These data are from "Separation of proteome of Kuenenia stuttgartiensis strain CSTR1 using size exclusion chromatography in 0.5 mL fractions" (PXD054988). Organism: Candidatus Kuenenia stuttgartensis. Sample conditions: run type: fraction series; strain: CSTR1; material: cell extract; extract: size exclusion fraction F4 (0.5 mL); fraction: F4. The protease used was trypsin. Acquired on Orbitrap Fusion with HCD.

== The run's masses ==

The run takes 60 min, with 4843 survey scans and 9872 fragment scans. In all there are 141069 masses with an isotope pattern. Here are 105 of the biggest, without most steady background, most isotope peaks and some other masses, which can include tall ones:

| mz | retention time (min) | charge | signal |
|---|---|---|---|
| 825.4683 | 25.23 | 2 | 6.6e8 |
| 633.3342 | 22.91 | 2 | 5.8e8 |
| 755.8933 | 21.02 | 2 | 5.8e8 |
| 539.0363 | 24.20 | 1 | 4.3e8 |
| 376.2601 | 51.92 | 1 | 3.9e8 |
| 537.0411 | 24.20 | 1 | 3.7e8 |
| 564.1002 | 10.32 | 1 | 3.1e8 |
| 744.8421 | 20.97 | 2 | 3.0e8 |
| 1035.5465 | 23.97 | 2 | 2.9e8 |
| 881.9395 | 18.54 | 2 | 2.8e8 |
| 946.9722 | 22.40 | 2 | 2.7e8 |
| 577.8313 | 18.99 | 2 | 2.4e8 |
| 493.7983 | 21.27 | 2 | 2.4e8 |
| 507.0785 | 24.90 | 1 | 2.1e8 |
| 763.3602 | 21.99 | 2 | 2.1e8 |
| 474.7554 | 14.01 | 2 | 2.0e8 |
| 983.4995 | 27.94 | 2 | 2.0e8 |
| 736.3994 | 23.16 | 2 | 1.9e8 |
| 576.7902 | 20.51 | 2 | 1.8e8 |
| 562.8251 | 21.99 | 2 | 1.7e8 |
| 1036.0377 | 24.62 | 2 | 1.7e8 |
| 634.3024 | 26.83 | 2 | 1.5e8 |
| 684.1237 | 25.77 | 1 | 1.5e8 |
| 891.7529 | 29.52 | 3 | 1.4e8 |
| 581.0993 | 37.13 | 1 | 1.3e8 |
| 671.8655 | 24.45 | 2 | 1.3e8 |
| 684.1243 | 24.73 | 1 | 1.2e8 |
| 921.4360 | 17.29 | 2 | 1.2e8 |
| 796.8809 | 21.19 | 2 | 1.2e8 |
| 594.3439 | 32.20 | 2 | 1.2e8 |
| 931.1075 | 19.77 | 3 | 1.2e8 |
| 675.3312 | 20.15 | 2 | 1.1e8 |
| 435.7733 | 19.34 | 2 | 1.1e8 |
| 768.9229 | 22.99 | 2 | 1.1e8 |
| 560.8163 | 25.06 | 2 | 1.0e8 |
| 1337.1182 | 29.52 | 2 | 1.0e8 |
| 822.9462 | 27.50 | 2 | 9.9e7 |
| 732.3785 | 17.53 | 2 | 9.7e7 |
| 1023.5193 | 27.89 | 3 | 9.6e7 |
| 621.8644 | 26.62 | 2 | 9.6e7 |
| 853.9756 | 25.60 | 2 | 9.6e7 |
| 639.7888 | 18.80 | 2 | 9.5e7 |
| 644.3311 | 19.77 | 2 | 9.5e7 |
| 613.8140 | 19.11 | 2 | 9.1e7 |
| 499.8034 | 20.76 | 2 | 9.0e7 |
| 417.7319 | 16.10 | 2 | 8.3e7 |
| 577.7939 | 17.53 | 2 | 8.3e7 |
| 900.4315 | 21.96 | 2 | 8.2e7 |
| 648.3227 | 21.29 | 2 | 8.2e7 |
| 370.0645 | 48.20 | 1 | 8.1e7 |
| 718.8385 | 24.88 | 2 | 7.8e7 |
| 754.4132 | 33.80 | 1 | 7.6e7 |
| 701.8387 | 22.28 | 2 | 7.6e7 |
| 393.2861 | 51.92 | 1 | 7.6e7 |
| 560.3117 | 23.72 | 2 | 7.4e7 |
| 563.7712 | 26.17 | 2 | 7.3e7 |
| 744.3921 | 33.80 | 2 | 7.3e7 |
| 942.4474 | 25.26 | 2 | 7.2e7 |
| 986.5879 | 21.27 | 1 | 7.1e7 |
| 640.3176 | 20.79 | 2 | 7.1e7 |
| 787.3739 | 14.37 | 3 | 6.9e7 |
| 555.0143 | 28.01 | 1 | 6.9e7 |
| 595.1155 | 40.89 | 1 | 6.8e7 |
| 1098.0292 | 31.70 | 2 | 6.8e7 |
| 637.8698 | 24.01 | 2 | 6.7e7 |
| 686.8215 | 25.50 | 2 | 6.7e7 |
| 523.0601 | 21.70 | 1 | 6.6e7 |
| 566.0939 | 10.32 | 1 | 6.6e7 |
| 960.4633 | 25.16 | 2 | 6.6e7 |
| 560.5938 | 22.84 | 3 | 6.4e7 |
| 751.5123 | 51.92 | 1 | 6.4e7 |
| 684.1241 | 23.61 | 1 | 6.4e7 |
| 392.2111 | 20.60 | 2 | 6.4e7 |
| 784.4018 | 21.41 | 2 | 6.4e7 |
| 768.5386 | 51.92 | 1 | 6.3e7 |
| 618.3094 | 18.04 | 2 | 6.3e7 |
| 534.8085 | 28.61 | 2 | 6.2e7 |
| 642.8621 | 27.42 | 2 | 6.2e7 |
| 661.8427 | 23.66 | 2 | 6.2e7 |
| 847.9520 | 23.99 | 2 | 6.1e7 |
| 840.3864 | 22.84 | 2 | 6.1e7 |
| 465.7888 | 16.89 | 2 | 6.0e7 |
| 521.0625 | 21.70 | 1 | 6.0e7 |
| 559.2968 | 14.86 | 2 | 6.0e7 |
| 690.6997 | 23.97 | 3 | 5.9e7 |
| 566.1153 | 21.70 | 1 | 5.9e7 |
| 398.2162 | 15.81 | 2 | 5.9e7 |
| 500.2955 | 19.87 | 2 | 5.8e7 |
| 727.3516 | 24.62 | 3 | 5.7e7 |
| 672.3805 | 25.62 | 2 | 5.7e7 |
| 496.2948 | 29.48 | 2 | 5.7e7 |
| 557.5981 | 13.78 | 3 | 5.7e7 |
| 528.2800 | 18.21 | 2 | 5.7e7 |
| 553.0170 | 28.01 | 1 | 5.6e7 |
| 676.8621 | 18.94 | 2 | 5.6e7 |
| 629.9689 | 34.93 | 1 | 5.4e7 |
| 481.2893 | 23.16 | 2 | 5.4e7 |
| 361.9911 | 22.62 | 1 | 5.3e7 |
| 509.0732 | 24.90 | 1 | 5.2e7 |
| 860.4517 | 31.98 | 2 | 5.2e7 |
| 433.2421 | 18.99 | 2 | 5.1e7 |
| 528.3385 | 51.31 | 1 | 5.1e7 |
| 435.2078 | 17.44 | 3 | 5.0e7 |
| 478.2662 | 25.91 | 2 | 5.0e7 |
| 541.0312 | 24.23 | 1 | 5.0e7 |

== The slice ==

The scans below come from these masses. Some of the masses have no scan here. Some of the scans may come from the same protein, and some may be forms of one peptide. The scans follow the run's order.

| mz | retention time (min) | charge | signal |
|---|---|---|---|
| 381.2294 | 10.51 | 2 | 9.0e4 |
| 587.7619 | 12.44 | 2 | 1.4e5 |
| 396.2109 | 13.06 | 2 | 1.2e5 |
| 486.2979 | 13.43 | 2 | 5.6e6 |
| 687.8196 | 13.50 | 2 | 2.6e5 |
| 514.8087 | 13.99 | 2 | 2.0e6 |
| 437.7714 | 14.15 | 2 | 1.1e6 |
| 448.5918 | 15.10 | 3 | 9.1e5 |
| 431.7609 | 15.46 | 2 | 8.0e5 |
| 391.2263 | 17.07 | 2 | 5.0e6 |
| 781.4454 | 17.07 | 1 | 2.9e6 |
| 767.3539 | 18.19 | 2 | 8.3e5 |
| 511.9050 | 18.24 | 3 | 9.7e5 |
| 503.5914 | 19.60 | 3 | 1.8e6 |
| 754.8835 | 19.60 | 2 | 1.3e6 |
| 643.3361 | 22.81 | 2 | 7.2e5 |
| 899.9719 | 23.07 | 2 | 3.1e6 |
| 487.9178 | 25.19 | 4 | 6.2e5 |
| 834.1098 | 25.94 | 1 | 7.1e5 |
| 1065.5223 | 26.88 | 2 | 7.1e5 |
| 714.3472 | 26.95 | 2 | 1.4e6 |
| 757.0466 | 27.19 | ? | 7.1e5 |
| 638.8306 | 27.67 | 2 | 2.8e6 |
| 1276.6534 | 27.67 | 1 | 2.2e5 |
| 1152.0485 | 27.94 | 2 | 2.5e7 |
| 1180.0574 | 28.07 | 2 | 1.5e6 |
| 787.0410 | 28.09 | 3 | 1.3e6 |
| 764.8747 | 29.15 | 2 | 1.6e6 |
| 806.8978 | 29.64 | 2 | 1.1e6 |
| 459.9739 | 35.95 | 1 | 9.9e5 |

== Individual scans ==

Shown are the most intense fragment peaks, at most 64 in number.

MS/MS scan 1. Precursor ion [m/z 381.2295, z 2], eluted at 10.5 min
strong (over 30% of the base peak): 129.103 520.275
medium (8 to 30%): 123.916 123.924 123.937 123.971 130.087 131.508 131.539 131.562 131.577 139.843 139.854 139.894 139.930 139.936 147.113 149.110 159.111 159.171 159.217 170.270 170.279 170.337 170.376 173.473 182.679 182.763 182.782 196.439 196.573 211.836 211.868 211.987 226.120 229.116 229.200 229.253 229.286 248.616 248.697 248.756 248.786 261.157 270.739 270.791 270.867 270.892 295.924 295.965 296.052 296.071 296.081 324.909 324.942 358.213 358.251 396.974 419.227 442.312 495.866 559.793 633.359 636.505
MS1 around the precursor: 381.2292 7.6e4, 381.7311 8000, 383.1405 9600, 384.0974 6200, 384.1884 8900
Marked peaks:
y_1 +K 147.113
y_2 +N 261.157
y_4 +SA 419.227
y_5 +T 520.275
y_6 +L 633.359
y_1-H2O 129.103
y_1-NH3 130.087
Potential peptides: {"KLTSANK": "80%", "another sequence or form": "20%"}

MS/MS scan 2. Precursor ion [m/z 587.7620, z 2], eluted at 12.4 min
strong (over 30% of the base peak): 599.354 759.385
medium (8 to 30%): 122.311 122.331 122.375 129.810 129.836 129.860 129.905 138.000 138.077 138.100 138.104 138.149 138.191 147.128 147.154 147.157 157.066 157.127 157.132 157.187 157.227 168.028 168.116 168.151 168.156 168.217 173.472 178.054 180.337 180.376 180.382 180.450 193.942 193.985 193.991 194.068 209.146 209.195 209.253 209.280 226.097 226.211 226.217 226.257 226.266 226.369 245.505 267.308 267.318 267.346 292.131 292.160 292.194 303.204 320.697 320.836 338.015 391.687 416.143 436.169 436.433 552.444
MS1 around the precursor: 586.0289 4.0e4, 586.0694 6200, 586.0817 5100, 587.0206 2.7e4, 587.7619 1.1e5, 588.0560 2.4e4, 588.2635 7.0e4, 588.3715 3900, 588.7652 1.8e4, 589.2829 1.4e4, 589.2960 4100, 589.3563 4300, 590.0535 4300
Marked peaks:
y_3 +GVK 303.204
y_6 +PAQ 599.354
y_7 +C(+57.02) 759.385
b_4 416.143
Potential peptides: {"GDNEC(+57.02)PAQGVK": "30%", "another sequence or form": "70%"}

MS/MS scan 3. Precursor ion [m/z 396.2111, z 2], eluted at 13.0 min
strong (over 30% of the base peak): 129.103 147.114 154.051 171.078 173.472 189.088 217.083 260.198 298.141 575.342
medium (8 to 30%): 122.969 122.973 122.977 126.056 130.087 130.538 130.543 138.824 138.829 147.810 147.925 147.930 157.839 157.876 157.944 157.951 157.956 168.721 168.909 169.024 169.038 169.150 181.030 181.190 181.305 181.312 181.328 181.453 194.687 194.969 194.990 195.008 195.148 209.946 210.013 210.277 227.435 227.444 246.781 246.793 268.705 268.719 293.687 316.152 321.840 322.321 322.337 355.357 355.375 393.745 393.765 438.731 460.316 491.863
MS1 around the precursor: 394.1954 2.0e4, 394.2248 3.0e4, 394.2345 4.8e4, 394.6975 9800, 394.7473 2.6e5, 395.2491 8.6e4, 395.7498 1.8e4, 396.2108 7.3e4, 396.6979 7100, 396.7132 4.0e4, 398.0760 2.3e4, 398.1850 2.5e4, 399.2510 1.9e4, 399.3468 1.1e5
Marked peaks:
y_1 +K 147.114
y_2 +I 260.198
y_4 +TV 460.316
y_5 +D 575.342
b_2 +SE 217.083
y_1-H2O 129.103
y_1-NH3 130.087
a_2 189.088
Potential peptides: {"SEDTVIK": "40%", "another sequence or form": "60%"}

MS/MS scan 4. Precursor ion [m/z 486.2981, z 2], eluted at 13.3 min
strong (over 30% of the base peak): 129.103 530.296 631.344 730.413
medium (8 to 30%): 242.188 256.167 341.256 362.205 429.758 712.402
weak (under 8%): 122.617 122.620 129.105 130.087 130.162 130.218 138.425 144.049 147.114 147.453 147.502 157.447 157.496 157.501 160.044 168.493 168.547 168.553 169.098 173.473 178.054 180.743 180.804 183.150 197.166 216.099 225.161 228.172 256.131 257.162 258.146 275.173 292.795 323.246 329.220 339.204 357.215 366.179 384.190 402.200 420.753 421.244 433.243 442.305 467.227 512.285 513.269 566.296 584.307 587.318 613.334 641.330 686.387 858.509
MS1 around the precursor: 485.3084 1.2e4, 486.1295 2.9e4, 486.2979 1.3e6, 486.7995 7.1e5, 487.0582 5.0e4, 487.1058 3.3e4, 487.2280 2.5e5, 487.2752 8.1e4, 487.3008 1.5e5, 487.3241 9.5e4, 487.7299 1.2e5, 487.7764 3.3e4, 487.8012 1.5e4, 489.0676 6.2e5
Marked peaks:
y_1 +K 147.114
y_2 +Q 275.173
y_3 +S 362.205
y_4 +A 433.243
y_5 +P 530.296
y_6 +T 631.344
y_7 +V 730.413
y_8 +K 858.509
y_8²⁺ 429.758
b_2 +IK 242.188
b_3 +V 341.256
b_4 +T 442.305
y_1-H2O 129.103
y_1-NH3 130.087
y_2-H2O 257.162
y_2-NH3 258.146
y_5-H2O 512.285
y_5-NH3 513.269
y_6-H2O 613.334
y_7-H2O 712.402
y_8-H2O²⁺ 420.753
y_8-NH3²⁺ 421.244
b_2-NH3 225.161
b_3-H2O 323.246
internal PA 169.098
internal SQ 216.099
internal KV 228.172
internal PAS 256.131
internal KVT 329.220
internal PASQ 384.190
Potential peptides: {"IKVTPASQK": "99%"}

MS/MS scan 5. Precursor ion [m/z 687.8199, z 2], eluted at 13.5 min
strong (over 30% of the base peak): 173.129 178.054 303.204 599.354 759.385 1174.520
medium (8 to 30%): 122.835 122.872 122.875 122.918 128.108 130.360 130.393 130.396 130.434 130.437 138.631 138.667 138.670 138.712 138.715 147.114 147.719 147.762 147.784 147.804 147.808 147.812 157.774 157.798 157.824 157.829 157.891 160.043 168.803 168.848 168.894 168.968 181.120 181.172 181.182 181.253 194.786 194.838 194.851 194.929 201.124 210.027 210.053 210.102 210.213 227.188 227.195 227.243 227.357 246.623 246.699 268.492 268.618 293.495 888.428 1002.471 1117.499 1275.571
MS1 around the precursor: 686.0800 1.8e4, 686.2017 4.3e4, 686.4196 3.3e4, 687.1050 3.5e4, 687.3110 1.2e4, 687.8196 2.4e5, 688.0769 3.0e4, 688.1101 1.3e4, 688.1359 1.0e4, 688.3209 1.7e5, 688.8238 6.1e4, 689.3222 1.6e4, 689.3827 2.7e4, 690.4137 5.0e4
Marked peaks:
y_1 +K 147.114
y_3 +GV 303.204
y_6 +PAQ 599.354
y_7 +C(+57.02) 759.385
y_8 +E 888.428
y_9 +N 1002.471
y_10 +D 1117.499
y_11 +G 1174.520
y_12 +T 1275.571
b_2 +VT 201.124
a_2 173.129
Potential peptides: {"VTGDNEC(+57.02)PAQGVK": "99%"}

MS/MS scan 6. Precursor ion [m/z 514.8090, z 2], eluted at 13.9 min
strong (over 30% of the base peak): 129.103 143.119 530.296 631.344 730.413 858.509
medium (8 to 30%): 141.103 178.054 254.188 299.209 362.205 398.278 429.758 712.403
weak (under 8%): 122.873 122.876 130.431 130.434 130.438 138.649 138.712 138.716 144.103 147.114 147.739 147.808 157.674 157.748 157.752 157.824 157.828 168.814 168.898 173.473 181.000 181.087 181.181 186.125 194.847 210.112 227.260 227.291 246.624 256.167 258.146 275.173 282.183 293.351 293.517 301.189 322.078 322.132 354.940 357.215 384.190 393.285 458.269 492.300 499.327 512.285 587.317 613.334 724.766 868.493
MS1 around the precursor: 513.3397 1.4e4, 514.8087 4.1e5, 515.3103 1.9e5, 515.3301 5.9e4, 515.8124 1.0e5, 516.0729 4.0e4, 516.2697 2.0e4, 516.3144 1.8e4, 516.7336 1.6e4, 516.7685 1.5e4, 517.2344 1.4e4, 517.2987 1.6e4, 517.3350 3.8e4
Relative to scan 4, the neutral mass is about 57.02 Da heavier. Recurring here: that scan's y_1, y_2, y_3, y_5, y_6, y_7, y_8 and y_8²⁺. Moved by the same mass: scan 4's b_2 to 299.209, b_3 to 398.278, b_4 to 499.327.
Marked peaks:
y_1 +K 147.114
y_2 +Q 275.173
y_3 +S 362.205
y_5 +PA 530.296
y_6 +T 631.344
y_7 +V 730.413
y_8 +K 858.509
y_8²⁺ 429.758
b_2 +(+57.02)-IK 299.209
b_3 +V 398.278
b_4 +T 499.327
y_1-H2O 129.103
y_2-NH3 258.146
y_5-H2O 512.285
y_6-H2O 613.334
y_7-H2O 712.403
b_2-NH3 282.183
a_1 143.119
internal PASQ 384.190
Potential peptides: {"(+57.02)-IKVTPASQK": "85%", "another sequence or form": "15%"}

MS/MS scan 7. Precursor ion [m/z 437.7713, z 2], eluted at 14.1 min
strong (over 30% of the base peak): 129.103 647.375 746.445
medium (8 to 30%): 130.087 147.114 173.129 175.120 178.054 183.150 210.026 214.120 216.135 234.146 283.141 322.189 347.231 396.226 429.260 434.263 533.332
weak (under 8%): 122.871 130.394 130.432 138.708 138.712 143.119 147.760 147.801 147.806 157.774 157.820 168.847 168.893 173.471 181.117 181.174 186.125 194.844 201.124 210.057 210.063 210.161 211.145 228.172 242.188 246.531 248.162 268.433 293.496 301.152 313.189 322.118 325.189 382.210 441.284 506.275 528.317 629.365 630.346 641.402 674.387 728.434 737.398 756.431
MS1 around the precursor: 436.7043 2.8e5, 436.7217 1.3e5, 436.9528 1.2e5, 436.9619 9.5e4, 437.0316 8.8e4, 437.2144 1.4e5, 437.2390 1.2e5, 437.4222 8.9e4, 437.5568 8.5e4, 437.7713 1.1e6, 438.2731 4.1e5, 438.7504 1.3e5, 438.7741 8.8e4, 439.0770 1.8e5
Marked peaks:
y_1 +K 147.114
y_2 +S 234.146
y_3 +L 347.231
y_4 +S 434.263
y_5 +V 533.332
y_6 +N 647.375
y_7 +V 746.445
b_2 +KV 228.172
b_4 +NV 441.284
b_5 +S 528.317
b_6 +L 641.402
b_7 +S 728.434
y_1-H2O 129.103
y_1-NH3 130.087
y_2-H2O 216.135
y_6-H2O 629.365
y_6-NH3 630.346
b_2-H2O 210.161
b_2-NH3 211.145
b_3-NH3 325.189
parent-NH3²⁺ 429.260
internal SL-CO 173.129
internal VN-CO 186.125
internal SL 201.124
internal VN 214.120
internal NVS-H2O 283.141
internal NVS 301.152
internal VNV 313.189
Potential peptides: {"KVNVSLSK": "99%"}

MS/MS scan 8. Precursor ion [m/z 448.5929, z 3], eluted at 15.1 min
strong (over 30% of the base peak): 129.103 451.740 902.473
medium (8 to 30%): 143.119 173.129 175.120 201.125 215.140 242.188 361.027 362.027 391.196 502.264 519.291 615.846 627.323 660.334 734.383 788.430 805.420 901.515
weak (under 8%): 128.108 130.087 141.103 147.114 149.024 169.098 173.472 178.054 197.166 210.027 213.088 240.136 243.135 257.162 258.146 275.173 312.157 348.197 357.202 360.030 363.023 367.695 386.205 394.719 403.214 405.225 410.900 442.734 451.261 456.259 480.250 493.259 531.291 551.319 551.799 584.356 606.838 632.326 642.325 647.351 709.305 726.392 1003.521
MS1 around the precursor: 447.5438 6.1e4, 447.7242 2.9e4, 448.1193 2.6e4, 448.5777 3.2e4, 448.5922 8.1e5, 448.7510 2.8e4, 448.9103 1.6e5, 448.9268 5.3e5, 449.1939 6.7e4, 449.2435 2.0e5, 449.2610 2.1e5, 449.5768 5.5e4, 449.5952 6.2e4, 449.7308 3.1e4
Compared with scan 4, this peptide measures about 372.18 Da heavier. Shared peaks include that scan's b_2. Shifted by that mass: that scan's y_1 to 519.291 (y_4 here), y_2 to 647.351 (y_5 here), y_3 to 734.383 (y_6 here), y_4 to 805.420 (y_7 here), y_5 to 902.473 (y_8 here).
Marked peaks:
y_1 +R 175.120
y_3 +TD 391.196
y_4 +K 519.291
y_5 +Q 647.351
y_6 +S 734.383
y_6²⁺ 367.695
y_7 +A 805.420
y_7²⁺ 403.214
y_8 +P 902.473
y_8²⁺ 451.740
y_9 +T 1003.521
y_9²⁺ 502.264
y_10²⁺ +V 551.799
y_11²⁺ +K 615.846
y_11³⁺ 410.900
b_2 +IK 242.188
y_8-H2O²⁺ 442.734
y_9-H2O²⁺ 493.259
y_11-H2O²⁺ 606.838
Potential peptides: {"IKVTPASQKTDR": "99%"}

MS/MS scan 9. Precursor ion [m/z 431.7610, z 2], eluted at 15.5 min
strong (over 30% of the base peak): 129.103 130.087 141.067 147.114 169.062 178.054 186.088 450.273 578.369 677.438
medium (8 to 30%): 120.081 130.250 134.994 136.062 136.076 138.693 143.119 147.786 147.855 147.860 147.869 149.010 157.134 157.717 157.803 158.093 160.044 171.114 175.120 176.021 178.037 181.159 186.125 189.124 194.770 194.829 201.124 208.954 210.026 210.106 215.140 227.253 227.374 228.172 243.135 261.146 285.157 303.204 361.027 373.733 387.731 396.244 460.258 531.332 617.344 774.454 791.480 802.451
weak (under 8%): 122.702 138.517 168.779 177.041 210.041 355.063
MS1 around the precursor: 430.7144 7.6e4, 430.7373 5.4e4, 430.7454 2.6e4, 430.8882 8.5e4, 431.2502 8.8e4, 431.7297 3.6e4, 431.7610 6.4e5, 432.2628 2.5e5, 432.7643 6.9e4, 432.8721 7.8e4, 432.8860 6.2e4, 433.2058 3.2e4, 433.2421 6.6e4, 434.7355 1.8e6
Marked peaks:
y_1 +K 147.114
y_3 +GV 303.204
y_4 +F 450.273
y_5 +K 578.369
y_6 +V 677.438
y_7 +N 791.480
y_7²⁺ 396.244
b_2 +AN 186.088
b_3 +V 285.157
b_6 +KFG 617.344
y_1-H2O 129.103
y_1-NH3 130.087
y_2-H2O 228.172
y_7-NH3 774.454
y_7-NH3²⁺ 387.731
b_2-NH3 169.062
a_2 158.093
imm(F) 120.081
Potential peptides: {"ANVKFGVK": "99%"}

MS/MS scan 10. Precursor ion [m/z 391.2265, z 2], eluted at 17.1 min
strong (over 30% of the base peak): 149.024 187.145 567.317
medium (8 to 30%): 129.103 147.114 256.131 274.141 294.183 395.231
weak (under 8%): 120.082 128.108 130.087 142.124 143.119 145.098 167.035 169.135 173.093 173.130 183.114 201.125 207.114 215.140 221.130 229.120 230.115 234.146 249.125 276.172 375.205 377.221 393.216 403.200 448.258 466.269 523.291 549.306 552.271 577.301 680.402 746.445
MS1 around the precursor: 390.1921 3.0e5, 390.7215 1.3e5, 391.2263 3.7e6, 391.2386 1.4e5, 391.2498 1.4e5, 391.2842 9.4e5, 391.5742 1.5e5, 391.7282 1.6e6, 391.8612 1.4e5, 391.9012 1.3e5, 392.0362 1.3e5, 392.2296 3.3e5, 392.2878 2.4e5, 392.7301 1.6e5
Marked peaks:
y_1 +K 147.114
y_2 +F 294.183
y_3 +T 395.231
y_4 +A 466.269
y_5 +T 567.317
y_6 +I 680.402
b_2 +TI 215.140
y_1-H2O 129.103
y_1-NH3 130.087
y_2-H2O 276.172
y_3-H2O 377.221
y_4-H2O 448.258
y_5-H2O 549.306
a_2 187.145
internal TA-CO 145.098
internal TA 173.093
internal TF-CO 221.130
internal TF 249.125
internal TAT-H2O 256.131
internal TAT 274.141
imm(F) 120.082
Potential peptides: {"TITATFK": "99%"}

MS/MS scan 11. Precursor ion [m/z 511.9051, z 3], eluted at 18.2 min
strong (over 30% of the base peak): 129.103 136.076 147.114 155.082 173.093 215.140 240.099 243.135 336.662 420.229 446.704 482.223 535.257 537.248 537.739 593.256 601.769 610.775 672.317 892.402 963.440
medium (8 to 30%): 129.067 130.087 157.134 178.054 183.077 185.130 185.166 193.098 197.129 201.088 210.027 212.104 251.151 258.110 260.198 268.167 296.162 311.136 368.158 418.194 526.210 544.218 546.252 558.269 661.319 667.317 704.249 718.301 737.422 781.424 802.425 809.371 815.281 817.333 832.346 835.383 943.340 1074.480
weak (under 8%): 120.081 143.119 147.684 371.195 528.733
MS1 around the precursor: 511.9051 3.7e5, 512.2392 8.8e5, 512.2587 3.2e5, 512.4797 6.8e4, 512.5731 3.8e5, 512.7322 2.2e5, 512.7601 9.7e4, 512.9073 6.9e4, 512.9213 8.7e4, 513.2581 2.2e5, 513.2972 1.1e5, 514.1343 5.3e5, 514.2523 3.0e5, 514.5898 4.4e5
Marked peaks:
y_1 +K 147.114
y_2 +L 260.198
y_3 +C(+57.02) 420.229
y_4 +D 535.257
y_5 +H 672.317
y_5²⁺ 336.662
y_6 +Y 835.383
y_6²⁺ 418.194
y_7 +G 892.402
y_7²⁺ 446.704
y_8 +A 963.440
y_8²⁺ 482.223
y_9²⁺ +Q 546.252
y_10²⁺ +E 610.775
y_11²⁺ +L 667.317
b_2 +EA 201.088
y_1-H2O 129.103
y_1-NH3 130.087
y_9-NH3 1074.480
y_9-H2O²⁺ 537.248
y_9-NH3²⁺ 537.739
y_10-H2O²⁺ 601.769
b_2-H2O 183.077
b_3-H2O 296.162
a_2 173.093
internal AG 129.067
internal AL-CO 157.134
internal AL 185.130
internal LE-CO 215.140
internal EQ-H2O 240.099
internal LE 243.135
internal EQ 258.110
internal LEQ 371.195
internal HDC(+57.02)L 526.210
imm(Y) 136.076
Potential peptides: {"EALEQAGYHDC(+57.02)LK": "99%"}

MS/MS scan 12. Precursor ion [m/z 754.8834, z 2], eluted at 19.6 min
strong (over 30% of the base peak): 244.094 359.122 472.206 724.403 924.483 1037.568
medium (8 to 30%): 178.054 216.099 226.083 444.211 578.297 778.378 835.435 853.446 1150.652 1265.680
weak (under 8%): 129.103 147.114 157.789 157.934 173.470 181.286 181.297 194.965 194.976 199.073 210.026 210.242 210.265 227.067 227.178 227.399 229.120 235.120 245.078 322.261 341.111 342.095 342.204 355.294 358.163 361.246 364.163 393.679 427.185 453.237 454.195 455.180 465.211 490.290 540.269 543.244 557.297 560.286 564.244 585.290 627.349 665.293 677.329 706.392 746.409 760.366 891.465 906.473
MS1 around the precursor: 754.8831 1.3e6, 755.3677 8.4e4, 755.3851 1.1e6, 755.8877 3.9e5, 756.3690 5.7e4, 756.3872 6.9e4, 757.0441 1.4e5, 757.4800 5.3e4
Marked peaks:
y_1 +K 147.114
y_3 +TL 361.246
y_4 +E 490.290
y_5 +H 627.349
y_6 +P 724.403
y_7 +E 853.446
y_8 +A 924.483
y_9 +I 1037.568
y_10 +L 1150.652
y_11 +D 1265.680
b_2 +NE 244.094
b_3 +D 359.122
b_4 +L 472.206
b_5 +I 585.290
y_1-H2O 129.103
y_6-H2O 706.392
y_7-H2O 835.435
y_8-H2O 906.473
b_2-H2O 226.083
b_2-NH3 227.067
b_3-H2O 341.111
b_3-NH3 342.095
b_4-H2O 454.195
b_4-NH3 455.180
a_2 216.099
a_4 444.211
a_5 557.297
internal LI 227.178
internal DL 229.120
internal PH 235.120
internal ED 245.078
internal DLI 342.204
internal EDL 358.163
internal EPH 364.163
internal PHET 465.211
internal PHETL 578.297
Potential peptides: {"NEDLIAEPHETLK": "99%"}

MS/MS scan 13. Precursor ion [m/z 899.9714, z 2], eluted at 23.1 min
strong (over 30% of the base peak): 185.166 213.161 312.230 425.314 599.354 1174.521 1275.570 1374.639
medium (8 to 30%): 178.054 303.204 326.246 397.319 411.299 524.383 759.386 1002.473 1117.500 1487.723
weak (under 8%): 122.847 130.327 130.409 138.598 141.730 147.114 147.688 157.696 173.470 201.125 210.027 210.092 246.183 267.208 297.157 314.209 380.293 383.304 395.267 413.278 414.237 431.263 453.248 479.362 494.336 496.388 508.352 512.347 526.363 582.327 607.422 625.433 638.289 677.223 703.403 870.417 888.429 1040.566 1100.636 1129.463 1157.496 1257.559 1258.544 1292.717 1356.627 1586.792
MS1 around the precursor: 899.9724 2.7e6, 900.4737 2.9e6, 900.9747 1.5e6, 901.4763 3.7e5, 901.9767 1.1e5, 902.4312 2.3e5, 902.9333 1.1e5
Relative to scan 5, this peptide measures about 424.30 Da heavier. Shared peaks include that scan's y_3, y_6, y_7, y_8, y_9, y_10, y_11 and y_12. Shifted by that mass: scan 5's b_2 to 625.433 (b_6 here).
Marked peaks:
y_1 +K 147.114
y_2 +V 246.183
y_3 +G 303.204
y_4 +Q 431.263
y_6 +PA 599.354
y_7 +C(+57.02) 759.386
y_8 +E 888.429
y_9 +N 1002.473
y_10 +D 1117.500
y_11 +G 1174.521
y_12 +T 1275.570
y_12²⁺ 638.289
y_13 +V 1374.639
y_14 +L 1487.723
y_15 +V 1586.792
b_2 +VI 213.161
b_3 +V 312.230
b_4 +L 425.314
b_5 +V 524.383
b_6 +T 625.433
b_10 1040.566
y_4-NH3 414.237
y_6-NH3 582.327
y_8-H2O 870.417
y_11-NH3 1157.496
y_12-H2O 1257.559
y_12-NH3 1258.544
y_13-H2O 1356.627
b_6-H2O 607.422
a_2 185.166
a_4 397.319
a_5 496.388
internal VT 201.125
internal PAQ 297.157
internal LVT 314.209
internal IVL 326.246
internal VLVT 413.278
internal PAQGV 453.248
Potential peptides: {"VIVLVTGDNEC(+57.02)PAQGVK": "99%"}

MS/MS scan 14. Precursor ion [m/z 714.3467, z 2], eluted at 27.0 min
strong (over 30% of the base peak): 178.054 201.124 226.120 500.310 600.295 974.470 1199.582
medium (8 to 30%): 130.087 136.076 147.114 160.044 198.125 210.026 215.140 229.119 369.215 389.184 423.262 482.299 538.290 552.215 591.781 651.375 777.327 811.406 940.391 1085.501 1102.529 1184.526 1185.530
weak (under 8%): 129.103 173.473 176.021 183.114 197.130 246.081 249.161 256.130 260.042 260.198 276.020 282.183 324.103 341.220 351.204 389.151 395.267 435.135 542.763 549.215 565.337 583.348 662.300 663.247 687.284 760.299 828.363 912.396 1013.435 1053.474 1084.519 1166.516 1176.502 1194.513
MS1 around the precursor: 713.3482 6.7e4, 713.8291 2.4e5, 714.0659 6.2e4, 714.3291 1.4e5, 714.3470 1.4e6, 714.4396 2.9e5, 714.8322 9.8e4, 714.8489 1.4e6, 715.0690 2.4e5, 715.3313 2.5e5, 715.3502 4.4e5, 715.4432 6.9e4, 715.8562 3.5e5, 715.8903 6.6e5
Marked peaks:
y_1 +K 147.114
y_2 +I 260.198
y_3 +Y 423.262
y_4 +D 538.290
y_5 +I 651.375
y_6 +C(+57.02) 811.406
y_7 +Y 974.470
y_8 +Q 1102.529
y_9 +P 1199.582
y_9²⁺ 600.295
b_2 +DL 229.119
b_6 777.327
y_1-H2O 129.103
y_1-NH3 130.087
y_8-H2O 1084.519
y_8-NH3 1085.501
y_8-H2O²⁺ 542.763
y_9-NH3²⁺ 591.781
b_6-NH3 760.299
a_2 201.124
internal PQ-CO 198.125
internal PQ 226.120
internal YC(+57.02) 324.103
internal C(+57.02)ID 389.151
internal PQY 389.184
internal PQYC(+57.02) 549.215
internal YC(+57.02)ID 552.215
internal PQYC(+57.02)I 662.300
imm(Y) 136.076
Potential peptides: {"DLPQYC(+57.02)IDYIK": "99%"}

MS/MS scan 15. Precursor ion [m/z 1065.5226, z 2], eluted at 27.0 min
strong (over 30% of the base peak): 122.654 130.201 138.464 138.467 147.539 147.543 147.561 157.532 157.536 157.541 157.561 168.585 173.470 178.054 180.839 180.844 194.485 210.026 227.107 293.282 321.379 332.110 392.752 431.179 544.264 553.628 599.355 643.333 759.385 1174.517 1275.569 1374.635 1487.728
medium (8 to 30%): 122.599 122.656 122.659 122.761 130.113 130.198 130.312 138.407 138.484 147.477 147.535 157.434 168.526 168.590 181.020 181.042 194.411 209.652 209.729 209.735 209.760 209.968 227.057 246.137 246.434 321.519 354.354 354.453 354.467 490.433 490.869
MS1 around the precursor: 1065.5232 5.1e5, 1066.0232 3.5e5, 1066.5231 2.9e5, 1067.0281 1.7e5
Relative to scan 13, this peptide measures about 331.10 Da heavier. Recurring here: that scan's y_6, y_7, y_11, y_12, y_13 and y_14. Moved by the same mass: scan 13's b_2 to 544.264 (b_5 here), b_3 to 643.333 (b_6 here).
Marked peaks:
y_6 599.355
y_7 +C(+57.02) 759.385
y_11 1174.517
y_12 +T 1275.569
y_13 +V 1374.635
y_14 +L 1487.728
b_3 +SED 332.110
b_4 +V 431.179
b_5 +I 544.264
b_6 +V 643.333
Potential peptides: {"SEDVIVLVTGDNEC(+57.02)PAQGVK": "90%"}

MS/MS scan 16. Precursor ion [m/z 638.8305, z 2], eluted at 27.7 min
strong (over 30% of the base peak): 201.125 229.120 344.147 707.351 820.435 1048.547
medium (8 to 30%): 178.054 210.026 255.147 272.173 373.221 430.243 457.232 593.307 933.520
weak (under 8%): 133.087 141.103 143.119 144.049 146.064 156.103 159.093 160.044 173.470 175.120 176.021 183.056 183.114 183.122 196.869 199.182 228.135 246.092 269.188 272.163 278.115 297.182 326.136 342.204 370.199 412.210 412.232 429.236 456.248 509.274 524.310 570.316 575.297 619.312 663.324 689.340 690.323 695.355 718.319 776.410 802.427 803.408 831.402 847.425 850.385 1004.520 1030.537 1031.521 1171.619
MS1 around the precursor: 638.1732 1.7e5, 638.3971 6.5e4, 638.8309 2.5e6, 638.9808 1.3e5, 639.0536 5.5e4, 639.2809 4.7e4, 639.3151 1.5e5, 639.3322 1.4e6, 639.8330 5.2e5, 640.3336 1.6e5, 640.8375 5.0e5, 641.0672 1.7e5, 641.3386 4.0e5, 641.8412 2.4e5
Marked peaks:
y_1 +R 175.120
y_2 +P 272.173
y_3 +T 373.221
y_4 +G 430.243
y_5 +Y 593.307
y_6 +N 707.351
y_7 +L 820.435
y_8 +L 933.520
y_9 +D 1048.547
b_2 +DI 229.120
b_3 +D 344.147
b_4 +L 457.232
b_5 +L 570.316
b_7 +NY 847.425
y_2-NH3 255.147
y_4-H2O 412.232
y_5-H2O 575.297
y_6-H2O 689.340
y_6-NH3 690.323
y_7-H2O 802.427
y_7-NH3 803.408
y_9-H2O 1030.537
y_9-NH3 1031.521
b_3-H2O 326.136
a_2 201.125
a_4 429.236
internal LN 228.135
internal NY 278.115
internal IDL 342.204
internal DLLN 456.248
Potential peptides: {"DIDLLNYGTPR": "99%"}

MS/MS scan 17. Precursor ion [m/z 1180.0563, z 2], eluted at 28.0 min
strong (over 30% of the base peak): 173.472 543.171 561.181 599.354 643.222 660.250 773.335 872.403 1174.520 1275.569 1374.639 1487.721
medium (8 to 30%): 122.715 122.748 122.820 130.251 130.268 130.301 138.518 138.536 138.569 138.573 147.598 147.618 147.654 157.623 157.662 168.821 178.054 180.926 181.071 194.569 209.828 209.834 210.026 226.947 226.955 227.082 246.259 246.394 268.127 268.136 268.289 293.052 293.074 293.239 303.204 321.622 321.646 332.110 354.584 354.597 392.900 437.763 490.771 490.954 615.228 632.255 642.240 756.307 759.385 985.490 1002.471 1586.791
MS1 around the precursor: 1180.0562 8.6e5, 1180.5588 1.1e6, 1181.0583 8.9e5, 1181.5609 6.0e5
Marked peaks:
y_3 +GVK 303.204
y_6 +PAQ 599.354
y_7 +C(+57.02) 759.385
y_9 +NE 1002.471
y_11 +GD 1174.520
y_12 +T 1275.569
y_13 +V 1374.639
y_14 +L 1487.721
y_15 +V 1586.791
b_5 561.181
b_6 +V 660.250
b_7 +I 773.335
b_8 +V 872.403
b_9 +L 985.490
b_5-H2O 543.171
b_6-H2O 642.240
a_6 632.255
internal DSE 332.110
Potential peptides: {"(+57.02)-GDSEDVIVLVTGDNEC(+57.02)PAQGVK": "25%", "GDSED(+57.02)VIVLVTGDNEC(+57.02)PAQGVK": "15%", "GD(+57.02)SEDVIVLVTGDNEC(+57.02)PAQGVK": "10%", "GDSE(+57.02)DVIVLVTGDNEC(+57.02)PAQGVK": "10%", "another sequence or form": "40%"}

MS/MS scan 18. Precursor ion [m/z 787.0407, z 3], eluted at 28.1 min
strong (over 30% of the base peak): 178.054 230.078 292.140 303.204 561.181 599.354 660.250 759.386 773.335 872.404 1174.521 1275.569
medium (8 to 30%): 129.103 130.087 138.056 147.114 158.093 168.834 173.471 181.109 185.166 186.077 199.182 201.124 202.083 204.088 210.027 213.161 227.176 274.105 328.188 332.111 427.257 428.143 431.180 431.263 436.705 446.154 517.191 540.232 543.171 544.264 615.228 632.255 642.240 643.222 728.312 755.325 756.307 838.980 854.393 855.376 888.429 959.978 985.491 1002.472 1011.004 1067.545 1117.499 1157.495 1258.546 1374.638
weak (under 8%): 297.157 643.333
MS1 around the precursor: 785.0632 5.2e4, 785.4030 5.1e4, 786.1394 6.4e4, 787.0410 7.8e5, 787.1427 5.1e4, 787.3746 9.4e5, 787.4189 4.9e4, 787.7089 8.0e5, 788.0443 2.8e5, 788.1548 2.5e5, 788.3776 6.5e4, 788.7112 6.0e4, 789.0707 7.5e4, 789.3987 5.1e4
Marked peaks:
y_1 +K 147.114
y_3 +GV 303.204
y_4 +Q 431.263
y_6 +PA 599.354
y_7 +C(+57.02) 759.386
y_8 +E 888.429
y_9 +N 1002.472
y_10 +D 1117.499
y_11 +G 1174.521
y_12 +T 1275.569
y_13 +V 1374.638
b_2 +GD(+57.02) 230.078
b_4 +SE 446.154
b_5 +D 561.181
b_6 +V 660.250
b_7 +I 773.335
b_8 +V 872.404
b_9 +L 985.491
y_1-H2O 129.103
y_1-NH3 130.087
y_11-NH3 1157.495
y_12-NH3 1258.546
b_4-H2O 428.143
b_5-H2O 543.171
b_6-H2O 642.240
b_7-H2O 755.325
b_8-H2O 854.393
a_2 202.083
a_6 632.255
internal VI-CO 185.166
internal VT 201.124
internal VI 213.161
internal TGD 274.105
internal PAQ 297.157
internal DVI 328.188
internal SED 332.111
internal DVIV 427.257
internal SEDV 431.180
Potential peptides: {"GD(+57.02)SEDVIVLVTGDNEC(+57.02)PAQGVK": "35%", "(+57.02)-GDSEDVIVLVTGDNEC(+57.02)PAQGVK": "15%", "another sequence or form": "50%"}

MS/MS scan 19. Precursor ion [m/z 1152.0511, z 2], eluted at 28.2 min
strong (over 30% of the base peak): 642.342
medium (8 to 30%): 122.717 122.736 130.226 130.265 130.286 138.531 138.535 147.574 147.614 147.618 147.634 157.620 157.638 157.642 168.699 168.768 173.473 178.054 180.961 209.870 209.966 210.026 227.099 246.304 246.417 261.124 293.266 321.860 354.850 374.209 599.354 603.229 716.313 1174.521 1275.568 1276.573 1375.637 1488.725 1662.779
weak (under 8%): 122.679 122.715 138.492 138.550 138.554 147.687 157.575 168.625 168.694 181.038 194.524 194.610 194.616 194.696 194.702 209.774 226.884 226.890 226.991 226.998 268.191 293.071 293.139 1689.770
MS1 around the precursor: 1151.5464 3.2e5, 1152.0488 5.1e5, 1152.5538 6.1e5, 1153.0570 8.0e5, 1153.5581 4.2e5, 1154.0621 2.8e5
Marked peaks:
y_6 599.354
y_11 1174.521
y_12 +T 1275.568
b_6 603.229
b_7 +I 716.313
y_12 iso1 1276.573
Potential peptides: {"GDSEDVIVLVTGDNEC(+57.02)PAQGVK isolated at M+1": "60%", "another sequence or form": "40%"}

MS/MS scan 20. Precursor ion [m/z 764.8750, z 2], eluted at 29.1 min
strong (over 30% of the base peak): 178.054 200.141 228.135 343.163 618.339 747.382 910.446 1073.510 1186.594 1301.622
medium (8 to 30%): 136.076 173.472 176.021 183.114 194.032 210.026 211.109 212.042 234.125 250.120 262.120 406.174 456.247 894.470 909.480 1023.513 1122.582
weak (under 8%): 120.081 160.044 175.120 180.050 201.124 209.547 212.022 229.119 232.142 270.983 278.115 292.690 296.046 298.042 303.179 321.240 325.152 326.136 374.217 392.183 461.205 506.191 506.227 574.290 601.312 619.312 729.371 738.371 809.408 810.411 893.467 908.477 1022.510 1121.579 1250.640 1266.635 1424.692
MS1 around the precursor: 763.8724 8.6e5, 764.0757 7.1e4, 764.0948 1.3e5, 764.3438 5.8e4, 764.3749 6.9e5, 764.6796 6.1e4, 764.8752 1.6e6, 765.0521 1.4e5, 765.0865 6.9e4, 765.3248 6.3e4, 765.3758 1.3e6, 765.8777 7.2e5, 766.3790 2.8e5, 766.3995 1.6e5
Marked peaks:
y_1 +R 175.120
y_2 +G 232.142
y_3 +A 303.179
y_4 +A 374.217
y_6 +PF 618.339
y_7 +E 747.382
y_8 +Y 910.446
y_9 +Y 1073.510
y_10 +L 1186.594
y_11 +D 1301.622
b_2 +NL 228.135
b_3 +D 343.163
b_4 +L 456.247
b_5 +Y 619.312
y_6-NH3 601.312
y_7-H2O 729.371
b_2-NH3 211.109
b_3-H2O 325.152
b_3-NH3 326.136
a_2 200.141
internal LD-CO 201.124
internal LD 229.119
internal DLY 392.183
imm(F) 120.081
imm(Y) 136.076
Potential peptides: {"NLDLYYEPFAAGR": "99%"}
Likely co-fragmented peptide: NFDEIVAFSEVEK/2 at m/z 763.87, with b_2 262.120, b_4 506.191, y_6 738.371, y_7 809.408, y_8 908.477

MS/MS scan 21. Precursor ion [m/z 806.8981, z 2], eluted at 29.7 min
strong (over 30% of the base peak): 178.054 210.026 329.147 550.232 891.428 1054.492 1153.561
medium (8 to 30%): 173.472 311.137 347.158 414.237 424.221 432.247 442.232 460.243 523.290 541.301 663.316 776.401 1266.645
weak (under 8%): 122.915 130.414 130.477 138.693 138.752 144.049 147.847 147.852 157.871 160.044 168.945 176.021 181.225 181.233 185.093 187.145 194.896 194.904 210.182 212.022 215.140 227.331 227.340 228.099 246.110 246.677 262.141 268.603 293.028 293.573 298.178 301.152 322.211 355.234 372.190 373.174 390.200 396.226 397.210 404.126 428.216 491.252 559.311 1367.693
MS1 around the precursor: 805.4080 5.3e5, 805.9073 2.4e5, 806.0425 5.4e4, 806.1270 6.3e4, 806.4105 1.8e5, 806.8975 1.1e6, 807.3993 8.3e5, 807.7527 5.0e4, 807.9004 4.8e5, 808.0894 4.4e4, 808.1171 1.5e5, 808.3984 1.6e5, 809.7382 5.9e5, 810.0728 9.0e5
Marked peaks:
y_2 +DK 262.141
y_3 +Q 390.200
y_4 +C(+57.02) 550.232
y_5 +L 663.316
y_6 +I 776.401
y_7 +D 891.428
y_8 +Y 1054.492
y_9 +V 1153.561
y_10 +I 1266.645
y_11 +T 1367.693
b_3 +SGT 246.110
b_4 +T 347.158
b_5 +I 460.243
b_6 +V 559.311
y_3-H2O 372.190
y_3-NH3 373.174
b_3-H2O 228.099
b_4-H2O 329.147
b_5-H2O 442.232
b_6-H2O 541.301
a_5 432.247
internal TI-CO 187.145
internal TI 215.140
internal C(+57.02)QD 404.126
internal IVYD 491.252
Potential peptides: {"SGTTIVYDILC(+57.02)QDK": "99%"}

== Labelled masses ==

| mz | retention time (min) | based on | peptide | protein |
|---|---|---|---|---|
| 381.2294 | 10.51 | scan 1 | KLTSANK (uncertain) | S-layer protein (A0A6G7GLF5), if the peptide is right |
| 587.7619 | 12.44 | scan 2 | GDNEC(+57.02)PAQGVK (only a guess) | S-layer protein (A0A6G7GLF5), if the peptide is right |
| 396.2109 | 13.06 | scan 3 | SEDTVIK (only a guess) | Putative thyroid hormone sulfotransferase (Q1PUG5), if the peptide is right |
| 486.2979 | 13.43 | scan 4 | IKVTPASQK | S-layer protein (A0A6G7GLF5) |
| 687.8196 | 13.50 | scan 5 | VTGDNEC(+57.02)PAQGVK | S-layer protein (A0A6G7GLF5) |
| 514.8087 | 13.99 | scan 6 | (+57.02)-IKVTPASQK | S-layer protein (A0A6G7GLF5) |
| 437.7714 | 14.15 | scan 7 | KVNVSLSK | S-layer protein (A0A6G7GLF5) |
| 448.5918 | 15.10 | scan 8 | IKVTPASQKTDR | S-layer protein (A0A6G7GLF5) |
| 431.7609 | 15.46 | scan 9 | ANVKFGVK | S-layer protein (A0A6G7GLF5) |
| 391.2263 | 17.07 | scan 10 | TITATFK | S-layer protein (A0A6G7GLF5) |
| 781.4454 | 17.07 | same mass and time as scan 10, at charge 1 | TITATFK | S-layer protein (A0A6G7GLF5) |
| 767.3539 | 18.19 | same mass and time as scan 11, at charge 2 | EALEQAGYHDC(+57.02)LK | Putative thyroid hormone sulfotransferase (Q1PUG5) |
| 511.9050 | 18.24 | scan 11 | EALEQAGYHDC(+57.02)LK | Putative thyroid hormone sulfotransferase (Q1PUG5) |
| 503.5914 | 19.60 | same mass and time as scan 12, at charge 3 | NEDLIAEPHETLK | Putative thyroid hormone sulfotransferase (Q1PUG5) |
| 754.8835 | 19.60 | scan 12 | NEDLIAEPHETLK | Putative thyroid hormone sulfotransferase (Q1PUG5) |
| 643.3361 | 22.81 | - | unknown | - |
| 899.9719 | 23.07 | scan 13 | VIVLVTGDNEC(+57.02)PAQGVK | S-layer protein (A0A6G7GLF5) |
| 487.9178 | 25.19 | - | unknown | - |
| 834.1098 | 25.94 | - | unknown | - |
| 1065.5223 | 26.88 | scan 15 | SEDVIVLVTGDNEC(+57.02)PAQGVK | S-layer protein (A0A6G7GLF5) |
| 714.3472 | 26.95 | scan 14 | DLPQYC(+57.02)IDYIK | Putative thyroid hormone sulfotransferase (Q1PUG5) |
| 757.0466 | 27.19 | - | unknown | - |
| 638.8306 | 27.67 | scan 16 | DIDLLNYGTPR | Putative thyroid hormone sulfotransferase (Q1PUG5) |
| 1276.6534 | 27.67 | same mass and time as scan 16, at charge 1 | DIDLLNYGTPR | Putative thyroid hormone sulfotransferase (Q1PUG5) |
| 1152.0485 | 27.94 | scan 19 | GDSEDVIVLVTGDNEC(+57.02)PAQGVK isolated at M+1 (uncertain) | S-layer protein (A0A6G7GLF5), if the peptide is right |
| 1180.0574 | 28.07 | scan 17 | (+57.02)-GDSEDVIVLVTGDNEC(+57.02)PAQGVK (only a guess) | S-layer protein (A0A6G7GLF5), if the peptide is right |
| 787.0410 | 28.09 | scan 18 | GD(+57.02)SEDVIVLVTGDNEC(+57.02)PAQGVK (only a guess) | S-layer protein (A0A6G7GLF5), if the peptide is right |
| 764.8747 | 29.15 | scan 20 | NLDLYYEPFAAGR | Putative thyroid hormone sulfotransferase (Q1PUG5) |
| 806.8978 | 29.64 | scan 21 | SGTTIVYDILC(+57.02)QDK | Putative thyroid hormone sulfotransferase (Q1PUG5) |
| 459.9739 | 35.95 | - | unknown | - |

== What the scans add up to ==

- Scans 4, 5, 6, 7, 8, 9, 10, 13 and 15: 8 peptides of S-layer protein (KsCSTR_09970, A0A6G7GLF5, Kuenenia stuttgartiensis). These scans cover residues 1224-1230, 1482-1501, 1514-1525, 1542-1549 and 1556-1563 of its 1563 residues. Scans 1, 2, 17, 18 and 19 may belong here too.
- Scans 11, 12, 14, 16, 20 and 21: 6 peptides of Putative thyroid hormone sulfotransferase (KsCSTR_39700, Q1PUG5, Kuenenia stuttgartiensis). These scans cover residues 11-37, 72-82, 91-101, 230-242 and 289-301 of its 318 residues. Scan 3 may belong here too.